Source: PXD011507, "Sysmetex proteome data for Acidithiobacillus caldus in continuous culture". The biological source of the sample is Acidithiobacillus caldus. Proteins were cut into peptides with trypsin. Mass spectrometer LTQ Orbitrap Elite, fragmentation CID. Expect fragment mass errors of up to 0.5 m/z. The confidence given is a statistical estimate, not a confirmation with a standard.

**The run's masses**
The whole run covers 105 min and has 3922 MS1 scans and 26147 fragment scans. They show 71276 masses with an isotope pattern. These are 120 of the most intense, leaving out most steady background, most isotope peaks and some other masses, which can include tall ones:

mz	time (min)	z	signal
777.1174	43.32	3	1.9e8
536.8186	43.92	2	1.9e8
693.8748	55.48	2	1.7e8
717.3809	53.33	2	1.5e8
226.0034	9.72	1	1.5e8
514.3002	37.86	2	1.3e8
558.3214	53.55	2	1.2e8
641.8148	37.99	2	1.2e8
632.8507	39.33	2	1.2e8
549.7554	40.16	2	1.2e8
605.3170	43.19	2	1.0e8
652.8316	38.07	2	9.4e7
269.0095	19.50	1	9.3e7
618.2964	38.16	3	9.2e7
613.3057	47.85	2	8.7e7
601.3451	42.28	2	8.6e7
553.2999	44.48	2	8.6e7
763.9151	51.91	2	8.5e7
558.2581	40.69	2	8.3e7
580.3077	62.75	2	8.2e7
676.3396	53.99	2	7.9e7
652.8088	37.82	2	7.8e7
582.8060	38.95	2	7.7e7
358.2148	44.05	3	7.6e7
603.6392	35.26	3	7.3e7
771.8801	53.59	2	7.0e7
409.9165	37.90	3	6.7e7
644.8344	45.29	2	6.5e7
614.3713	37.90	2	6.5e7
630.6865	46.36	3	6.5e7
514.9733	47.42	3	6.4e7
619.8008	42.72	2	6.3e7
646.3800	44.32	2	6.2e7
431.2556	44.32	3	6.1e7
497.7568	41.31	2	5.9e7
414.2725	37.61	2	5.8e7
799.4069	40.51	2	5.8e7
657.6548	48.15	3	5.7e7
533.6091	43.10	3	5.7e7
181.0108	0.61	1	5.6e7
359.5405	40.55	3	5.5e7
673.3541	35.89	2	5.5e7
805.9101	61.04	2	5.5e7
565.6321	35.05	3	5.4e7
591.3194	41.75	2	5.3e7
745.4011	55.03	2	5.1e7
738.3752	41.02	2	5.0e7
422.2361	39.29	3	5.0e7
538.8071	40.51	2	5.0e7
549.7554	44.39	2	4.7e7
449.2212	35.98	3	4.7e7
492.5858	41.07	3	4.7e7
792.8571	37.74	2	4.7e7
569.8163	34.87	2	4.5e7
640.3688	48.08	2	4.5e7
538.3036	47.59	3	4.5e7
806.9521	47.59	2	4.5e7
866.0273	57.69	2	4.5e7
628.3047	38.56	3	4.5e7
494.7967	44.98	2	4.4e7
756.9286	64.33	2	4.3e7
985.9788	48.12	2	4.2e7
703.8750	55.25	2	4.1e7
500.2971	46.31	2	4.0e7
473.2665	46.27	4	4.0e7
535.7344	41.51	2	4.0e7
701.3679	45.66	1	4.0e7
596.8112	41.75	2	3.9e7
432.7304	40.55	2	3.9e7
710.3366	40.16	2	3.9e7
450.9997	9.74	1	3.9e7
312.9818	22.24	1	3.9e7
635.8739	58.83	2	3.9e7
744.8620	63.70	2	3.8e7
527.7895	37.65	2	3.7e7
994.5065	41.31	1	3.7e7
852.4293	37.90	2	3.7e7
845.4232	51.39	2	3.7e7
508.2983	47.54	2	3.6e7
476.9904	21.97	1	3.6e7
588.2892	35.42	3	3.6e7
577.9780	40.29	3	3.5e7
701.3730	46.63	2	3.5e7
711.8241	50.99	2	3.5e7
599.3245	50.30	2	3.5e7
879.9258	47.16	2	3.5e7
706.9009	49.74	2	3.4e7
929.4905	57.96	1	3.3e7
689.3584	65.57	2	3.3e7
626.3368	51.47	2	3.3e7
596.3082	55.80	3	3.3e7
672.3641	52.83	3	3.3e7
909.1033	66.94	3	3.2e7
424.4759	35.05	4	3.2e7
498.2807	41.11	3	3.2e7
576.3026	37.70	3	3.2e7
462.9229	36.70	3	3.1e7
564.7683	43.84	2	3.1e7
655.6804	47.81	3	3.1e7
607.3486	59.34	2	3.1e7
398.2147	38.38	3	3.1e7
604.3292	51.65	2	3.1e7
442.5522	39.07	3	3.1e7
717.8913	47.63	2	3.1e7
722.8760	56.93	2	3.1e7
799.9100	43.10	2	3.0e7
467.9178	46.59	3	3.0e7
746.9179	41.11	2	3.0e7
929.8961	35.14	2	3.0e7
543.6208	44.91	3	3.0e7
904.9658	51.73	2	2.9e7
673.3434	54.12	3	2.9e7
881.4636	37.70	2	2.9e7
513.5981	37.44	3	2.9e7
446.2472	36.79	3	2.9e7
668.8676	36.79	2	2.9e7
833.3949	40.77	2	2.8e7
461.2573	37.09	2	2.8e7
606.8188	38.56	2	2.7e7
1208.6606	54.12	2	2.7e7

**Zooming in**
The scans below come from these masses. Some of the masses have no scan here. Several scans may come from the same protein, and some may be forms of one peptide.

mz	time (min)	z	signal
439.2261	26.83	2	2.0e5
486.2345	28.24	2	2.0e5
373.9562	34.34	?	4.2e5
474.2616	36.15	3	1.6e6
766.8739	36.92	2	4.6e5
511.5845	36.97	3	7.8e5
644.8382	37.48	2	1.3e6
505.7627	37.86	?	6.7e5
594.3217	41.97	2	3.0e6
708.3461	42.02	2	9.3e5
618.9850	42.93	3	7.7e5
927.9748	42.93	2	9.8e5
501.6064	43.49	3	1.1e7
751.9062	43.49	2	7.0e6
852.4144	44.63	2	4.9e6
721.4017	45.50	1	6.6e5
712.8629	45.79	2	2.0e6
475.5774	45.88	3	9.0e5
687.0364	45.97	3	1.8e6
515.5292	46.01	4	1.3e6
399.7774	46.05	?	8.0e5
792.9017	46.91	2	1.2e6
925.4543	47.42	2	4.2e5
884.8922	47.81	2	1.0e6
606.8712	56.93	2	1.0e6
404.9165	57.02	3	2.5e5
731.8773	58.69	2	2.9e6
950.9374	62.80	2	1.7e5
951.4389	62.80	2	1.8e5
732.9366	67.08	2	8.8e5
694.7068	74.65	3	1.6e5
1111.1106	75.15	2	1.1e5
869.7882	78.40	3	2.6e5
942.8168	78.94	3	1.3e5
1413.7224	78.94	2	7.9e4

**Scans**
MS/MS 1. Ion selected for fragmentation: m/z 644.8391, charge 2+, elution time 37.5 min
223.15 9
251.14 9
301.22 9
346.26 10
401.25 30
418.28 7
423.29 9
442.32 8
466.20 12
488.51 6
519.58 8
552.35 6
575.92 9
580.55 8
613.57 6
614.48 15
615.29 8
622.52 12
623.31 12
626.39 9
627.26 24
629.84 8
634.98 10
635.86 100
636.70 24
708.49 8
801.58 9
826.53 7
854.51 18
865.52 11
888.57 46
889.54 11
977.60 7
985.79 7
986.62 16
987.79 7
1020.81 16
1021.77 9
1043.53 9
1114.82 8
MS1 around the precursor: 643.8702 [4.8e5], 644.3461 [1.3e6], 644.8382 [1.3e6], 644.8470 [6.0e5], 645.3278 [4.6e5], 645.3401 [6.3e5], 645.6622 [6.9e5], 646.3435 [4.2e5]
Candidates, best first:
#1 REDSPLGVPYR (confidence 0.90)
Protein: Pilus assembly protein PilZ (BAE27_09925, A0A1E7YLC9)
Explained peaks: y7+ at 801.58, y8+ +S at 888.57, b3+ +RED at 401.25, b4+ +S at 488.51, b8+ at 854.51, y3-NH3+ at 418.28, y9-H2O+ at 985.79, y9-NH3+ at 986.62, a8+ at 826.53, precursor-H2O++ at 635.86, y8+ 13C at 889.54, y9-NH3+ 13C at 987.79

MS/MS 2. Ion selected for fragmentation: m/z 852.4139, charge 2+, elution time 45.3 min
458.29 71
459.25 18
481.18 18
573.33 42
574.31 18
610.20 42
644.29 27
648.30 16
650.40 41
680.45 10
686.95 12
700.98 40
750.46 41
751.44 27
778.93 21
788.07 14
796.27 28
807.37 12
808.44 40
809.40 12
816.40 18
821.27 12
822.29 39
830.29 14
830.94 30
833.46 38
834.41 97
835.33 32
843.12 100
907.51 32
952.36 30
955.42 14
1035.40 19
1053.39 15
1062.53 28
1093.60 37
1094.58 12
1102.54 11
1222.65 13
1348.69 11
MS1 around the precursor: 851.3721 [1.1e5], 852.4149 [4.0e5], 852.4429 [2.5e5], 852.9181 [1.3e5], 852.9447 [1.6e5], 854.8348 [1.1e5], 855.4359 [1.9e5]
Candidates, best first: unidentified

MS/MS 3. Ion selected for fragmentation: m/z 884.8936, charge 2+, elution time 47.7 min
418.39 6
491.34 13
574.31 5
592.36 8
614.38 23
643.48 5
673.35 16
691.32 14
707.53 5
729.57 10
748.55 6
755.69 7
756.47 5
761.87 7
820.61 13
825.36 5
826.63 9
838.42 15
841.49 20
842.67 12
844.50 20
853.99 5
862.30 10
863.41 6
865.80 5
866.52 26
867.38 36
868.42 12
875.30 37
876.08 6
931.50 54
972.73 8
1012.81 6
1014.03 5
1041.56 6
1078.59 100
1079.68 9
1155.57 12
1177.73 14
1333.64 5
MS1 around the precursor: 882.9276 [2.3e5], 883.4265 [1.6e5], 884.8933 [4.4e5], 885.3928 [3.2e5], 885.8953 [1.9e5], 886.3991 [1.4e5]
Candidates, best first:
#1 MEDDTVFSDDPVATAR (confidence 0.99)
Protein: 1-(5-phosphoribosyl)-5-[(5-phosphoribosylamino)methylideneamino] imidazole-4-carboxamide isomerase (hisA, A0A1E7YMI9)
Explained peaks: y4+ at 418.39, y6+ +PV at 614.38, y7+ +D at 729.57, y8+ +D at 844.50, y9+ +S at 931.50, y10+ +F at 1078.59, y11+ +V at 1177.73, b4+ at 491.34, b5+ +T at 592.36, b6+ +V at 691.32, b7+ +F at 838.42, b10+ +SDD at 1155.57, y8-H2O+ at 826.63, b5-H2O+ at 574.31, b6-H2O+ at 673.35, b12-H2O+ at 1333.64, y10+ 13C at 1079.68

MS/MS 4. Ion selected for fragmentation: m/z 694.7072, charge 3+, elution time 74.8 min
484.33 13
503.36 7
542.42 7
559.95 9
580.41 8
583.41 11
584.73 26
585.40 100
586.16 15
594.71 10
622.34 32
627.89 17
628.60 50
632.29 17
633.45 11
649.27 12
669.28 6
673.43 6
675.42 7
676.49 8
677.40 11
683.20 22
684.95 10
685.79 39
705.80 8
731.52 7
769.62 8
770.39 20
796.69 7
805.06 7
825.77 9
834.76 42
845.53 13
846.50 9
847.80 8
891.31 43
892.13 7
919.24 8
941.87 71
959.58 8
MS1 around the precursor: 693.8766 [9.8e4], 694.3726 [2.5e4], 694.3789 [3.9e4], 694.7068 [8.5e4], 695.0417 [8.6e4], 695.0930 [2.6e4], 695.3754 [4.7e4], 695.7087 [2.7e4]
Candidates, best first:
#1 SLTLEEIHTLAQYVTHAR (confidence 0.99)
Protein: Cyclic nucleotide-binding protein (BAE27_15620, A0A1E7YII8)
Explained peaks: y4+ at 484.33, y5+ +V at 583.41, y10++ at 580.41, y11++ +H at 649.27, y12++ +I at 705.80, y13++ +E at 770.39, y14++ +E at 834.76, y15++ +L at 891.31, y15+++ at 594.71, y16++ +T at 941.87, b6+ at 673.43, b16++ at 919.24

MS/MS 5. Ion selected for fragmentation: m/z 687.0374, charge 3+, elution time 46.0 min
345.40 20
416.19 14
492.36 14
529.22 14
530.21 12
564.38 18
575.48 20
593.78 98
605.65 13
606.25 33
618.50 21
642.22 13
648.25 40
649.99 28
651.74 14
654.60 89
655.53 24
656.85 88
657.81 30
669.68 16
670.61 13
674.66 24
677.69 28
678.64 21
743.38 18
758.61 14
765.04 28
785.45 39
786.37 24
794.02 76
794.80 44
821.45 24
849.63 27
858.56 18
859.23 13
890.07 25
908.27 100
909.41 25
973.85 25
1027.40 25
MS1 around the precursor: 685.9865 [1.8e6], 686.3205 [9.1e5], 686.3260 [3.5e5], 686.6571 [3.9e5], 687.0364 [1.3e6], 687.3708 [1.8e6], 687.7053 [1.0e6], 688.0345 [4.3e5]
Candidates, best first:
#1 IMVEPKPYGMKPWQVQK (confidence 0.90)
Protein: phospholipase D (BAE27_11645, A0A1E7YKU7)
Explained peaks: y6+ at 785.45, y13++ at 794.02, y14++ +E at 858.56, y15++ +V at 908.27, y16++ +M at 973.85, y14-H2O++ at 849.63, y6+ 13C at 786.37

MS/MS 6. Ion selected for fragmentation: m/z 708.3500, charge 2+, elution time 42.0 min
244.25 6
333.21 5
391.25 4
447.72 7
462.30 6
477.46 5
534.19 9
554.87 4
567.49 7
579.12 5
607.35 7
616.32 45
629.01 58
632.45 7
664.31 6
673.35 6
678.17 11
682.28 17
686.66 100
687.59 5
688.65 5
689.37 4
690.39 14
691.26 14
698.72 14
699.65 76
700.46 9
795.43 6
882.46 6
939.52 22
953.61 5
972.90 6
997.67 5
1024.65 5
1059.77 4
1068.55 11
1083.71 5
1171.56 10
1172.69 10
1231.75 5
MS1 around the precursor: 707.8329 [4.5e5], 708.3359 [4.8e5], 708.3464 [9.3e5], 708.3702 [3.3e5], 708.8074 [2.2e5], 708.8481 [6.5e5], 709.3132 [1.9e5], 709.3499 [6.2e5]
Candidates, best first:
#1 AIYEGSLDYASAR (confidence 0.99)
Protein: 1-(5-phosphoribosyl)-5-[(5-phosphoribosylamino)methylideneamino] imidazole-4-carboxamide isomerase (hisA, A0A1E7YMI9)
Explained peaks: y3+ +SAR at 333.21, y5+ +YA at 567.49, y6+ +D at 682.28, y7+ +L at 795.43, y8+ +S at 882.46, y9+ +G at 939.52, y10+ +E at 1068.55, y11++ +Y at 616.32, b4+ at 477.46, b5+ +G at 534.19, b10+ at 1083.71, y6-H2O+ at 664.31, y11-H2O++ at 607.35, precursor-H2O++ at 699.65

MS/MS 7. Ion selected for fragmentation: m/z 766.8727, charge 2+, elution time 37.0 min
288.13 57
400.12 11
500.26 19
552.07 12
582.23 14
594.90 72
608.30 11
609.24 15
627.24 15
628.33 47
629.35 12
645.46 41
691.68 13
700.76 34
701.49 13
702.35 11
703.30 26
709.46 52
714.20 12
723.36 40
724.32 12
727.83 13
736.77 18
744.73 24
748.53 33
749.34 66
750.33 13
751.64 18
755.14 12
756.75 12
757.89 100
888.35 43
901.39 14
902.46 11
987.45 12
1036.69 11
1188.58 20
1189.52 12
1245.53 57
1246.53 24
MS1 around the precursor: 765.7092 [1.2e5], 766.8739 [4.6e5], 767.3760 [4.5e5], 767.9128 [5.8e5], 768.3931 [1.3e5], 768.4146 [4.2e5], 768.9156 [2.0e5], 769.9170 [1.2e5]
Candidates, best first:
#1 DQTPNFSDKPDLR (confidence 0.99)
Protein: Peptidase S41 (BAE30_05400, A0A1E7YXK9)
Explained peaks: y2+ +LR at 288.13, y4+ +PD at 500.26, y5+ +K at 628.33, y10+ at 1188.58, y10++ at 594.90, y11++ +T at 645.46, y12++ +Q at 709.46, b6+ at 703.30, b11+ at 1245.53, b8-NH3+ at 888.35, precursor-H2O++ at 757.89, y5+ 13C at 629.35, y10+ 13C at 1189.52, b11+ 13C at 1246.53

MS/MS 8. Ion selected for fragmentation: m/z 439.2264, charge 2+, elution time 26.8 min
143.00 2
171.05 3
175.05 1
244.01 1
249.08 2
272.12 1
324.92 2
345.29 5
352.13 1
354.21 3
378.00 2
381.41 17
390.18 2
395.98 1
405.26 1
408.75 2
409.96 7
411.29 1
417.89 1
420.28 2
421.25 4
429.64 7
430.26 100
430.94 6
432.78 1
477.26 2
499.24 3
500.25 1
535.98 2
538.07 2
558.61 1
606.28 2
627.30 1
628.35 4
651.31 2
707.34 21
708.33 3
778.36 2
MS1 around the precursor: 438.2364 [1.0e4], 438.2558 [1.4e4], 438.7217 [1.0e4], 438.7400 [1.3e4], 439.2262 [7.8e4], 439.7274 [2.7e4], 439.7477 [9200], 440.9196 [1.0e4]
Candidates, best first:
#1 VATEGWSK (confidence 0.98)
Protein: 1-(5-phosphoribosyl)-5-[(5-phosphoribosylamino)methylideneamino] imidazole-4-carboxamide isomerase (hisA, A0A1E7YMI9)
Explained peaks: y5+ at 606.28, y6+ +T at 707.34, y6++ at 354.21, y7+ +A at 778.36, b2+ +VA at 171.05, y6-H2O++ at 345.29, precursor-H2O++ at 430.26, y6+ 13C at 708.33

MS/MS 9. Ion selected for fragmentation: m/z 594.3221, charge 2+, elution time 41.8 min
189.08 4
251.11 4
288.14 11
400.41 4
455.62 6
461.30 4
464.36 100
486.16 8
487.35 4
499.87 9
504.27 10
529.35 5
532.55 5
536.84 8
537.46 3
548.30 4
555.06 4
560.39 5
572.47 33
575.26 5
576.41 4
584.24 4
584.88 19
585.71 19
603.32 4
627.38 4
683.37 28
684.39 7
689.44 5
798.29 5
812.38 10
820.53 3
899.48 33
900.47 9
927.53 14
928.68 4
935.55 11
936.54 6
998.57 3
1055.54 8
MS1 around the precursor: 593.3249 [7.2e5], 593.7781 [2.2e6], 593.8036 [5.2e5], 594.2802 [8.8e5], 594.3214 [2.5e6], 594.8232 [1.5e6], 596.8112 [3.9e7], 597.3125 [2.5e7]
Candidates, best first:
#1 FLPNLQYHR (confidence 0.80)
Protein: Large ribosomal subunit protein bL28 (rpmB, A0A1E7YM95), if the peptide is right
Explained peaks: y4+ at 603.32, y7+ +PNL at 927.53, y7++ at 464.36, y6-H2O+ at 812.38, y7+ 13C at 928.68

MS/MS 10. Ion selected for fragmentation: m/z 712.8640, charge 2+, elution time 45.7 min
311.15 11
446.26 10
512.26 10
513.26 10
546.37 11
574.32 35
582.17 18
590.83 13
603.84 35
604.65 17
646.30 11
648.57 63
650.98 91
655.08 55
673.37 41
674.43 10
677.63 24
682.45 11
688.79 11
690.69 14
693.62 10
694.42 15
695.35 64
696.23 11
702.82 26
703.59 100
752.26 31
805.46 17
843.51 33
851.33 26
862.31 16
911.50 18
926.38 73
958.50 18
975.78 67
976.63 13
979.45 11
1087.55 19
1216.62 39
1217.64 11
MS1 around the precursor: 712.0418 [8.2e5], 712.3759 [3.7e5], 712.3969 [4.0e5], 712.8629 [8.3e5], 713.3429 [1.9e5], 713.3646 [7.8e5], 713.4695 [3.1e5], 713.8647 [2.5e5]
Candidates, best first:
#1 AHEEDGIVGAITGR (confidence 0.99)
Protein: 1-(5-phosphoribosyl)-5-[(5-phosphoribosylamino)methylideneamino] imidazole-4-carboxamide isomerase (hisA, A0A1E7YMI9)
Explained peaks: y4+ at 446.26, y6+ +GA at 574.32, y7+ +V at 673.37, y9+ +GI at 843.51, y10+ +D at 958.50, y11+ +E at 1087.55, y12+ +E at 1216.62, y13++ +H at 677.63, b5+ at 582.17, b7+ +GI at 752.26, b8+ +V at 851.33, b10+ +GA at 979.45, precursor-H2O++ at 703.59, y7+ 13C at 674.43, y12+ 13C at 1217.64

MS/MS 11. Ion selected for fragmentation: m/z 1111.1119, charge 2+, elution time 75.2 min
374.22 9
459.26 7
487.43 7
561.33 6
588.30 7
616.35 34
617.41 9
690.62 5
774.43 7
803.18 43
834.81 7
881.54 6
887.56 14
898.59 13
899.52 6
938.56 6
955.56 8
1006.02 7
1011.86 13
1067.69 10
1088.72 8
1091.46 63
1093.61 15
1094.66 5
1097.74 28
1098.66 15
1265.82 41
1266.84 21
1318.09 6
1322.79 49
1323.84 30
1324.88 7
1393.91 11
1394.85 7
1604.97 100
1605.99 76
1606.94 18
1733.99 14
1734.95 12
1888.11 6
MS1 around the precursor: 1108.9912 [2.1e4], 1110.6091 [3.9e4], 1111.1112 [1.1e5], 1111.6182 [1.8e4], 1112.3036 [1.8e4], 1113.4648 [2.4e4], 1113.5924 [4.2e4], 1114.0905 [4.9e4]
Candidates, best first:
#1 PLYIEPNAGPAPILNVIDSAR selected as M+1 (confidence 0.99)
Protein: phospholipase D (BAE27_11645, A0A1E7YKU7)
Explained peaks: y5+ at 561.33, y7+ +NV at 774.43, y8+ +L at 887.56, y10+ +PI at 1097.74, y12+ +PA at 1265.82, y13+ +G at 1322.79, y14+ +A at 1393.91, y16+ +PN at 1604.97, y16++ at 803.18, y17+ +E at 1733.99, b3+ +PLY at 374.22, b4+ +I at 487.43, b5+ +E at 616.35, b8+ +PNA at 898.59, b9+ +G at 955.56, b18+ at 1888.11, b8-NH3+ at 881.54, b9-NH3+ at 938.56, a4+ at 459.26, a5+ at 588.30, b5+ 13C at 617.41, b8+ 13C at 899.52, y10+ 13C at 1098.66, y12+ 13C at 1266.84, y13+ 13C at 1323.84, y14+ 13C at 1394.85, y16+ 13C at 1605.99, y17+ 13C at 1734.95

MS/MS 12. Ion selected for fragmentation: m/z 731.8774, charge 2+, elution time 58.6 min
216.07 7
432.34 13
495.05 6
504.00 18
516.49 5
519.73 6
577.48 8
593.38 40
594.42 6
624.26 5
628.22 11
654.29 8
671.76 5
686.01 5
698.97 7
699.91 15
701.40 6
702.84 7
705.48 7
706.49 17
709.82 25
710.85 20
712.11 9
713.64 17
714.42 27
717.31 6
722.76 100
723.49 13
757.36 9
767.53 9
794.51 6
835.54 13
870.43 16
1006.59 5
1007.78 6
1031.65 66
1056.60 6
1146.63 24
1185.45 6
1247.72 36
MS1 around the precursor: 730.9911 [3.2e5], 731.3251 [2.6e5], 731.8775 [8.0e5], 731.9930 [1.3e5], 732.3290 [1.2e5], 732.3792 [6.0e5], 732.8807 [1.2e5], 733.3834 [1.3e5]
Candidates, best first:
#1 SQTDPVEIGEFLK (confidence 0.99)
Protein: Cyclic nucleotide-binding protein (BAE27_15620, A0A1E7YII8)
Explained peaks: y5+ at 593.38, y6+ +I at 706.49, y7+ +E at 835.54, y9+ +PV at 1031.65, y9++ at 516.49, y10+ +D at 1146.63, y11+ +T at 1247.72, y11++ at 624.26, b2+ +SQ at 216.07, b4+ +TD at 432.34, b6+ +PV at 628.22, b7+ +E at 757.36, b8+ +I at 870.43, b10+ +GE at 1056.60, b11-H2O+ at 1185.45, precursor-H2O++ at 722.76, y5+ 13C at 594.42

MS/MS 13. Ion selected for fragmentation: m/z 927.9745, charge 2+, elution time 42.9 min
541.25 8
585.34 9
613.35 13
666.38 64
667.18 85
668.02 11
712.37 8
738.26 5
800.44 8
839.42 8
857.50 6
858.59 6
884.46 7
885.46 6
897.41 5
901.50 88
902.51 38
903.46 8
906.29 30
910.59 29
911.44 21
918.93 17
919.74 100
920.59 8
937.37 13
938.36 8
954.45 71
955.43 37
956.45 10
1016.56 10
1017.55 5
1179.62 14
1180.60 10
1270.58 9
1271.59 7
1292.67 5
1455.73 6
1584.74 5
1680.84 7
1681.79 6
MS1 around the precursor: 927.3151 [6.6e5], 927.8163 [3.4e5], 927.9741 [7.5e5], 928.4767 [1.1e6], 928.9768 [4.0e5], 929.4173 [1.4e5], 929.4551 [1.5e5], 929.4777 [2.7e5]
Candidates, best first:
#1 NREYLYDTTNPTIVR (confidence 0.99)
Protein: phospholipase D (BAE27_11645, A0A1E7YKU7)
Explained peaks: y5+ at 585.34, y7+ +TN at 800.44, y8+ +T at 901.50, y9+ +D at 1016.56, y10+ +Y at 1179.62, y11+ +L at 1292.67, y12+ +Y at 1455.73, y13+ +E at 1584.74, b6+ at 839.42, b7+ +D at 954.45, b10+ +TTN at 1270.58, b14+ at 1680.84, y8-NH3+ at 884.46, b7-NH3+ at 937.37, precursor-H2O++ at 918.93, y8+ 13C at 902.51, b7-NH3+ 13C at 938.36, b7+ 13C at 955.43, y9+ 13C at 1017.55, y10+ 13C at 1180.60, b10+ 13C at 1271.59, b14+ 13C at 1681.79

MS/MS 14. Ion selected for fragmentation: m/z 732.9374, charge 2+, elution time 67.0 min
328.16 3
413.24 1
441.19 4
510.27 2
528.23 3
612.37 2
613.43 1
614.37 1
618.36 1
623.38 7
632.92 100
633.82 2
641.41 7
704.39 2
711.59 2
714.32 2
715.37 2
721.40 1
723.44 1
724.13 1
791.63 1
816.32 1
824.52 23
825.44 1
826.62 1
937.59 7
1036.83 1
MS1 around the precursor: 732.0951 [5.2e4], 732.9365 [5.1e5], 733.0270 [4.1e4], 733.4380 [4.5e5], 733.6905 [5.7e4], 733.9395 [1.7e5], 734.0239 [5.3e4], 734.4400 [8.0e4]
Candidates, best first:
#1 TVPMVIPLPAVTAR (confidence 0.90)
Protein: Peptidase S41 (BAE30_05400, A0A1E7YXK9)
Explained peaks: y6+ at 614.37, y8+ +PL at 824.52, y9+ +I at 937.59, y12++ +PMV at 632.92, b5+ at 528.23, b6+ +I at 641.41, b5-H2O+ at 510.27, b6-H2O+ at 623.38, y8+ 13C at 825.44

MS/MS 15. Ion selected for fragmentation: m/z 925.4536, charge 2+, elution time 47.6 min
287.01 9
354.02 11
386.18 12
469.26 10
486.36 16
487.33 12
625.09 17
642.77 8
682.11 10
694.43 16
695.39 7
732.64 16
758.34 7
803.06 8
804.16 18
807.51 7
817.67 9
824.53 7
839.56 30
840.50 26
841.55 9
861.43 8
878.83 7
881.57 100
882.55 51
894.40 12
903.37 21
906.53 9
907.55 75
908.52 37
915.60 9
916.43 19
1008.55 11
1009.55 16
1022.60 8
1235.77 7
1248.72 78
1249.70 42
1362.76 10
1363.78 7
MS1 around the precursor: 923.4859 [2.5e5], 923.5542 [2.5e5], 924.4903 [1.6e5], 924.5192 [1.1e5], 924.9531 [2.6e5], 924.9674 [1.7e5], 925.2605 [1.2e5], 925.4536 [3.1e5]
Candidates, best first: no peptide assigned

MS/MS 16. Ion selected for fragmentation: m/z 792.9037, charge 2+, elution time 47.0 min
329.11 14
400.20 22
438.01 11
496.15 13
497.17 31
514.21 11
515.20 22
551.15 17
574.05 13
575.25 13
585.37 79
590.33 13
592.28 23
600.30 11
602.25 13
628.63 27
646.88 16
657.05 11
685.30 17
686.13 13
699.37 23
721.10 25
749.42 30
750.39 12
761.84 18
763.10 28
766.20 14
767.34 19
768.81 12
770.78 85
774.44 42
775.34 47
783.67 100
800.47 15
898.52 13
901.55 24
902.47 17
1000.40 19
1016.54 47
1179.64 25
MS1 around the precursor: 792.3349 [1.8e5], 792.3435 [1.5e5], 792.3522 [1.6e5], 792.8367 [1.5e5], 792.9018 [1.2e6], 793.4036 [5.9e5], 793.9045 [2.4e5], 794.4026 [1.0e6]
Compared with scan 13, this peptide measures about 270.14 Da lighter. Shared peaks include that scan's y5+, y7+, y8+, y9+ and y10+. Shifted by that mass: scan 13's b10+ to 1000.40 (b8+ here).
Candidates, best first:
#1 EYLYDTTNPTIVR (confidence 0.99)
Protein: phospholipase D (BAE27_11645, A0A1E7YKU7)
Explained peaks: y5+ at 585.37, y6+ +N at 699.37, y7+ +T at 800.47, y8+ +T at 901.55, y9+ +D at 1016.54, y10+ +Y at 1179.64, y10++ at 590.33, y11++ +L at 646.88, b8+ at 1000.40, b4-H2O+ at 551.15, b6-H2O+ at 767.34, precursor-H2O++ at 783.67, y8+ 13C at 902.47

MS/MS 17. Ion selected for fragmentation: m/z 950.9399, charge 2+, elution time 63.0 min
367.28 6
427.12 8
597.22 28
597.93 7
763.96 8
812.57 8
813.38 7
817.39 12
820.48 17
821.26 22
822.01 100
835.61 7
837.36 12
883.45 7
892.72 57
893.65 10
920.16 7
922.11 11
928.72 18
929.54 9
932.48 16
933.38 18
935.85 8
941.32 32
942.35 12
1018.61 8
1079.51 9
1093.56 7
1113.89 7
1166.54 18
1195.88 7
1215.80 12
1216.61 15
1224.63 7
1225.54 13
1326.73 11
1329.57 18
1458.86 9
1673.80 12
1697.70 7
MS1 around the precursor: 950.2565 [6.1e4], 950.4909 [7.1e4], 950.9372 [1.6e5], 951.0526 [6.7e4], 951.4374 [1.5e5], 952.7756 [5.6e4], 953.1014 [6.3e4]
Candidates, best first:
#1 NLSQEYSDFSSYIYGK (confidence 0.99)
Protein: Cyclic nucleotide-binding protein (BAE27_15620, A0A1E7YII8)
Explained peaks: y3+ +YGK at 367.28, y7+ at 817.39, y9+ +DF at 1079.51, y10+ +S at 1166.54, y11+ +Y at 1329.57, y14+ +SQE at 1673.80, y14++ at 837.36, b14+ at 1697.70

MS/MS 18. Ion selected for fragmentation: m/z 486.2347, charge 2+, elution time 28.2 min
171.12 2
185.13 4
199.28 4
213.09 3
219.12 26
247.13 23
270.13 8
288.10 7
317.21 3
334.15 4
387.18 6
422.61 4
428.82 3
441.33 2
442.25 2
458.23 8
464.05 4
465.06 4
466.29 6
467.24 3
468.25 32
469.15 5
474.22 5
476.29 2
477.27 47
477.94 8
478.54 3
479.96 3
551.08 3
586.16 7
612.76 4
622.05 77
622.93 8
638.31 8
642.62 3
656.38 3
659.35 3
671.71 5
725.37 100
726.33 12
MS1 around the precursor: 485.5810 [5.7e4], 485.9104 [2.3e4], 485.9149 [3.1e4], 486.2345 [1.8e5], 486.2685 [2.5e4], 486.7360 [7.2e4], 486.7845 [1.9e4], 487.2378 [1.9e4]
Candidates, best first:
#1 FVSGDGAYR (confidence 0.90)
Protein: phospholipase D (BAE27_11645, A0A1E7YKU7)
Explained peaks: y4+ at 466.29, y6+ +GD at 638.31, y7+ +S at 725.37, b2+ +FV at 247.13, b3+ +S at 334.15, a2+ at 219.12, precursor-H2O++ at 477.27, y7+ 13C at 726.33

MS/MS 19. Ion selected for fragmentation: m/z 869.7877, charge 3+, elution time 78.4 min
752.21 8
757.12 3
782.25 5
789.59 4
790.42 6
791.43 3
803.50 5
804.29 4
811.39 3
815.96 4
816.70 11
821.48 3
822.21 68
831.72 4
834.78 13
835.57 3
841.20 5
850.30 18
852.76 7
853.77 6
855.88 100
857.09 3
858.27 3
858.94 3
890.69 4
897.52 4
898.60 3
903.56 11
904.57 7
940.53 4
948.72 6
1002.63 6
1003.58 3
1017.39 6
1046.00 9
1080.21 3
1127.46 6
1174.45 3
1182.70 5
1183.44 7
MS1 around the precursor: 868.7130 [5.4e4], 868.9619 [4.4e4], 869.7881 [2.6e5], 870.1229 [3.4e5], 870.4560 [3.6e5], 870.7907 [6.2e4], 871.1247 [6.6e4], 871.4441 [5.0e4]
Candidates, best first:
#1 (carb)-TPIYGHVEPGLFNHVILEVMNGK (confidence 0.80)
Protein: Cytochrome ubiquinol oxidase subunit II (BAE27_09440, A0A1E7YLY3), if the peptide is right
Explained peaks: y7+ at 790.42, y8+ +I at 903.56, y9+ +V at 1002.63, y15++ at 834.78, y19++ at 1046.00, y20+++ +Y at 752.21, y22+++ +PI at 822.21, b7+ at 811.39, b8+ +E at 940.53, y7+ 13C at 791.43, y8+ 13C at 904.57, y9+ 13C at 1003.58

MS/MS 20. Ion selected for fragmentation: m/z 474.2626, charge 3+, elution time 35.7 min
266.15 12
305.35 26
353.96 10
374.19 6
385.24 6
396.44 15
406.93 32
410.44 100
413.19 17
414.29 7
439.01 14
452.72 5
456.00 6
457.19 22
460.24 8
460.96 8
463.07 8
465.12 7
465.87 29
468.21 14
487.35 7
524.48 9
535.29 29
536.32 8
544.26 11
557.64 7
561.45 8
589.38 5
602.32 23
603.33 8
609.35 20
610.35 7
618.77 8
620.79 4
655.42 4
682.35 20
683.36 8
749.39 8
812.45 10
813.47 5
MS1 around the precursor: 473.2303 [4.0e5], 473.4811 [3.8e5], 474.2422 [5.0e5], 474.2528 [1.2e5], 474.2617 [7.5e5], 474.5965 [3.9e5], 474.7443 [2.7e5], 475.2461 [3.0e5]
Candidates, best first:
#1 LSRHDPIDLAQR (confidence 0.99)
Protein: 1-(5-phosphoribosyl)-5-[(5-phosphoribosylamino)methylideneamino] imidazole-4-carboxamide isomerase (hisA, A0A1E7YMI9)
Explained peaks: y3+ +AQR at 374.19, y4+ +L at 487.35, y5+ +D at 602.32, y7+ +PI at 812.45, y7++ at 406.93, b5+ at 609.35, b5++ at 305.35, b6++ +P at 353.96, b7++ +I at 410.44, b9++ +DL at 524.48, y5+ 13C at 603.33, b5+ 13C at 610.35, y7+ 13C at 813.47

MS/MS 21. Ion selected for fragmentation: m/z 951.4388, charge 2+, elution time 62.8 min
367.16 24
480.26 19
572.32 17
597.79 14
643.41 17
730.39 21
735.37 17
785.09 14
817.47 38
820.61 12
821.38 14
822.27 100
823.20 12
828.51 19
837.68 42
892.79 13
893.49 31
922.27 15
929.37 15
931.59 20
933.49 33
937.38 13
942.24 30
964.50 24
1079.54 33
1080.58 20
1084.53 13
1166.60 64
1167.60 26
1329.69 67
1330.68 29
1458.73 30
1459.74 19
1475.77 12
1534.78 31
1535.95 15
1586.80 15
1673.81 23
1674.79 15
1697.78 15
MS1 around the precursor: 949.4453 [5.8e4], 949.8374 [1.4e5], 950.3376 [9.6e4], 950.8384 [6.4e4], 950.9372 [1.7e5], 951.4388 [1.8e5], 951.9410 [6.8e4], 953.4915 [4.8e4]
Candidates, best first:
#1 NLSQEYSDFSSYIYGK selected as M+1 (confidence 0.99)
Protein: Cyclic nucleotide-binding protein (BAE27_15620, A0A1E7YII8)
Explained peaks: y3+ +YGK at 367.16, y4+ +I at 480.26, y5+ +Y at 643.41, y6+ +S at 730.39, y7+ +S at 817.47, y8+ +F at 964.50, y9+ +D at 1079.54, y10+ +S at 1166.60, y11+ +Y at 1329.69, y12+ +E at 1458.73, y13+ +Q at 1586.80, y14+ +S at 1673.81, y14++ at 837.68, b5+ at 572.32, b6+ +Y at 735.37, b7+ +S at 822.27, b8+ +D at 937.38, b9+ +F at 1084.53, b13+ at 1534.78, b14+ +Y at 1697.78, y13-H2O++ at 785.09, y14-H2O++ at 828.51, precursor-H2O++ at 942.24, b7+ 13C at 823.20, y9+ 13C at 1080.58, y10+ 13C at 1167.60, y11+ 13C at 1330.68, y12+ 13C at 1459.74, b13+ 13C at 1535.95, y14+ 13C at 1674.79

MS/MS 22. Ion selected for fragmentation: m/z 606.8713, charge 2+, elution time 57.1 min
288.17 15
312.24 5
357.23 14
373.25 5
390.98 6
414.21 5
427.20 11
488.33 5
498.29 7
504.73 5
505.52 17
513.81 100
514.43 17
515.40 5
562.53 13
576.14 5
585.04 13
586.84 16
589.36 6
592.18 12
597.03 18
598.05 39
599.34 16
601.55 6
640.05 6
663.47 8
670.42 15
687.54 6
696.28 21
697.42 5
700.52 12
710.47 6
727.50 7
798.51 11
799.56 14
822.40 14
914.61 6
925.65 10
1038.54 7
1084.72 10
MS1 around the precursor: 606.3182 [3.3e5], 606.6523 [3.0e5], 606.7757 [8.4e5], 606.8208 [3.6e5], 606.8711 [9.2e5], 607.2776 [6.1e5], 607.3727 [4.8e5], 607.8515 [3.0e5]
Candidates, best first:
#1 KGIDVVLAELR (confidence 0.99)
Protein: Large ribosomal subunit protein bL28 (rpmB, A0A1E7YM95)
Explained peaks: y2+ +LR at 288.17, y4+ +AE at 488.33, y5+ +L at 601.55, y6+ +V at 700.52, y7+ +V at 799.56, y8+ +D at 914.61, y9++ +I at 514.43, y10+ +G at 1084.72, b4+ at 414.21, b9+ at 925.65, b10+ +L at 1038.54, y9-H2O++ at 505.52, precursor-H2O++ at 598.05

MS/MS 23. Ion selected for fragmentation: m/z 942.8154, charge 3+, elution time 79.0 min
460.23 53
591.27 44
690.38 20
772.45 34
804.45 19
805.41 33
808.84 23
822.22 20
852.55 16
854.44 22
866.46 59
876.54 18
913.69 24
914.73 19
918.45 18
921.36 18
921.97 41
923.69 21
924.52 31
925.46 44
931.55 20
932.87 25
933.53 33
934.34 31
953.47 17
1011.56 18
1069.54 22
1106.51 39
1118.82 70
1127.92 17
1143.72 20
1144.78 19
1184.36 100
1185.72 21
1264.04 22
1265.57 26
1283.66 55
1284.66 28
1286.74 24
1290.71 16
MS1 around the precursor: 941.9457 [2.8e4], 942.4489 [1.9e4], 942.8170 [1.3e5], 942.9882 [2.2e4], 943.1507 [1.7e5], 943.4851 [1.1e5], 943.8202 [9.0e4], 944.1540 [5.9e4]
Candidates, best first:
#1 LTSTAVTTDFFVPQLVGMIDVMPGMR (confidence 0.90)
Protein: Cytochrome ubiquinol oxidase subunit II (BAE27_09440, A0A1E7YLY3)
Explained peaks: y4+ at 460.23, y5+ +M at 591.27, y6+ +V at 690.38, y7+ +D at 805.41, y8+ +I at 918.45, y10+ +GM at 1106.51, y14++ at 772.45, y15++ +V at 822.22, y20++ at 1127.92, b12+ at 1283.66, b19++ at 1011.56, b20++ +D at 1069.54, b21++ +V at 1118.82, b22++ +M at 1184.36, b12-H2O+ at 1265.57, b12+ 13C at 1284.66

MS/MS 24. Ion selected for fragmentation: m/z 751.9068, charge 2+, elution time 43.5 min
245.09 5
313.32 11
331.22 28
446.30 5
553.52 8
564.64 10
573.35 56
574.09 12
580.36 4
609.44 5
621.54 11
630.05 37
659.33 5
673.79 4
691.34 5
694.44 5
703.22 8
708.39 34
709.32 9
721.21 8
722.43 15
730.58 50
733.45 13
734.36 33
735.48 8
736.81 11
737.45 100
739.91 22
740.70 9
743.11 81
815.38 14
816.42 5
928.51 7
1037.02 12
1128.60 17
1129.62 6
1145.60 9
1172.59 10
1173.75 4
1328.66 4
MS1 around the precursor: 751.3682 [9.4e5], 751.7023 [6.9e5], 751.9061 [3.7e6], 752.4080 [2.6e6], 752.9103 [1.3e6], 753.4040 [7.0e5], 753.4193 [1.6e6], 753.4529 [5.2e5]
Candidates, best first:
#1 MILPATISTEDRR (confidence 0.99)
Protein: phospholipase D (BAE27_11645, A0A1E7YKU7)
Explained peaks: y2+ +RR at 331.22, y3+ +D at 446.30, y10+ at 1145.60, y10++ at 573.35, y11++ +L at 630.05, b2+ +MI at 245.09, b9+ at 928.51, b11+ +ED at 1172.59, b12+ +R at 1328.66, y2-H2O+ at 313.32, y5-NH3+ at 659.33, y10-NH3+ at 1128.60, b6-H2O+ at 609.44, b7-H2O+ at 722.43, precursor-H2O++ at 743.11, y10-NH3+ 13C at 1129.62, b11+ 13C at 1173.75

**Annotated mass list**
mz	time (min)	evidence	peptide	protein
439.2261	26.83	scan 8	VATEGWSK	hisA
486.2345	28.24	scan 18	FVSGDGAYR	phospholipase D (A0A1E7YKU7)
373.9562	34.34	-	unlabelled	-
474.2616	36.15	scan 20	LSRHDPIDLAQR	hisA
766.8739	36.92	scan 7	DQTPNFSDKPDLR	Peptidase S41 (A0A1E7YXK9)
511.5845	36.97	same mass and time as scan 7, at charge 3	DQTPNFSDKPDLR	Peptidase S41 (A0A1E7YXK9)
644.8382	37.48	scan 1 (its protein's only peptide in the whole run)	REDSPLGVPYR	Pilus assembly protein PilZ (A0A1E7YLC9) (rests on one peptide)
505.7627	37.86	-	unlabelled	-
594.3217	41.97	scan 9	FLPNLQYHR (uncertain)	rpmB, if the peptide is right
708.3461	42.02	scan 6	AIYEGSLDYASAR	hisA
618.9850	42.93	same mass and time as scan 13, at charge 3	NREYLYDTTNPTIVR	phospholipase D (A0A1E7YKU7)
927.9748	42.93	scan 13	NREYLYDTTNPTIVR	phospholipase D (A0A1E7YKU7)
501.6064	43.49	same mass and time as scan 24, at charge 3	MILPATISTEDRR	phospholipase D (A0A1E7YKU7)
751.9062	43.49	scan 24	MILPATISTEDRR	phospholipase D (A0A1E7YKU7)
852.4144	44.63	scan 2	unlabelled	-
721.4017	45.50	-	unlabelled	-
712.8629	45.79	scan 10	AHEEDGIVGAITGR	hisA
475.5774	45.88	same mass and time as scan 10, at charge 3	AHEEDGIVGAITGR	hisA
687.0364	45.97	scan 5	IMVEPKPYGMKPWQVQK	phospholipase D (A0A1E7YKU7)
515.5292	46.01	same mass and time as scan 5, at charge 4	IMVEPKPYGMKPWQVQK	phospholipase D (A0A1E7YKU7)
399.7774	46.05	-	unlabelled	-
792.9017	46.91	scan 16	EYLYDTTNPTIVR	phospholipase D (A0A1E7YKU7)
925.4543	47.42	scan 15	unlabelled	-
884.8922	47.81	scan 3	MEDDTVFSDDPVATAR	hisA
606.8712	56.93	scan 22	KGIDVVLAELR	rpmB
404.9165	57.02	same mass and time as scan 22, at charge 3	KGIDVVLAELR	rpmB
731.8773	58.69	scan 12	SQTDPVEIGEFLK	Cyclic nucleotide-binding protein (A0A1E7YII8)
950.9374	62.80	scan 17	NLSQEYSDFSSYIYGK	Cyclic nucleotide-binding protein (A0A1E7YII8)
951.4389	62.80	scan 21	NLSQEYSDFSSYIYGK selected as M+1	Cyclic nucleotide-binding protein (A0A1E7YII8)
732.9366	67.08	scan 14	TVPMVIPLPAVTAR	Peptidase S41 (A0A1E7YXK9)
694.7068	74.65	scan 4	SLTLEEIHTLAQYVTHAR	Cyclic nucleotide-binding protein (A0A1E7YII8)
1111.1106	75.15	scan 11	PLYIEPNAGPAPILNVIDSAR selected as M+1	phospholipase D (A0A1E7YKU7)
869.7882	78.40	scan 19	(carb)-TPIYGHVEPGLFNHVILEVMNGK (uncertain)	Cytochrome ubiquinol oxidase subunit II (A0A1E7YLY3), if the peptide is right
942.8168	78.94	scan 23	LTSTAVTTDFFVPQLVGMIDVMPGMR	Cytochrome ubiquinol oxidase subunit II (A0A1E7YLY3)
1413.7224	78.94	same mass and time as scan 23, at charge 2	LTSTAVTTDFFVPQLVGMIDVMPGMR	Cytochrome ubiquinol oxidase subunit II (A0A1E7YLY3)

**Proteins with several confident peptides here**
- Scans 3, 6, 8, 10 and 20: 5 peptides of 1-(5-phosphoribosyl)-5-[(5-phosphoribosylamino)methylideneamino] imidazole-4-carboxamide isomerase (hisA, A0A1E7YMI9). These scans cover residues 22-37, 136-155 and 211-237 of its 242 residues.
- Scans 4, 12, 17 and 21: 3 peptides of Cyclic nucleotide-binding protein (BAE27_15620, A0A1E7YII8). These scans cover residues 2-14, 21-38 and 146-161 of its 165 residues.
- Scans 5, 11, 13, 16, 18 and 24: 6 peptides of phospholipase D (BAE27_11645, A0A1E7YKU7). These scans cover residues 2-22, 53-69, 88-96, 124-138 and 208-220 of its 333 residues.
- Scans 7 and 14: 2 peptides of Peptidase S41 (BAE30_05400, A0A1E7YXK9). These scans cover residues 286-298 and 323-336 of its 339 residues.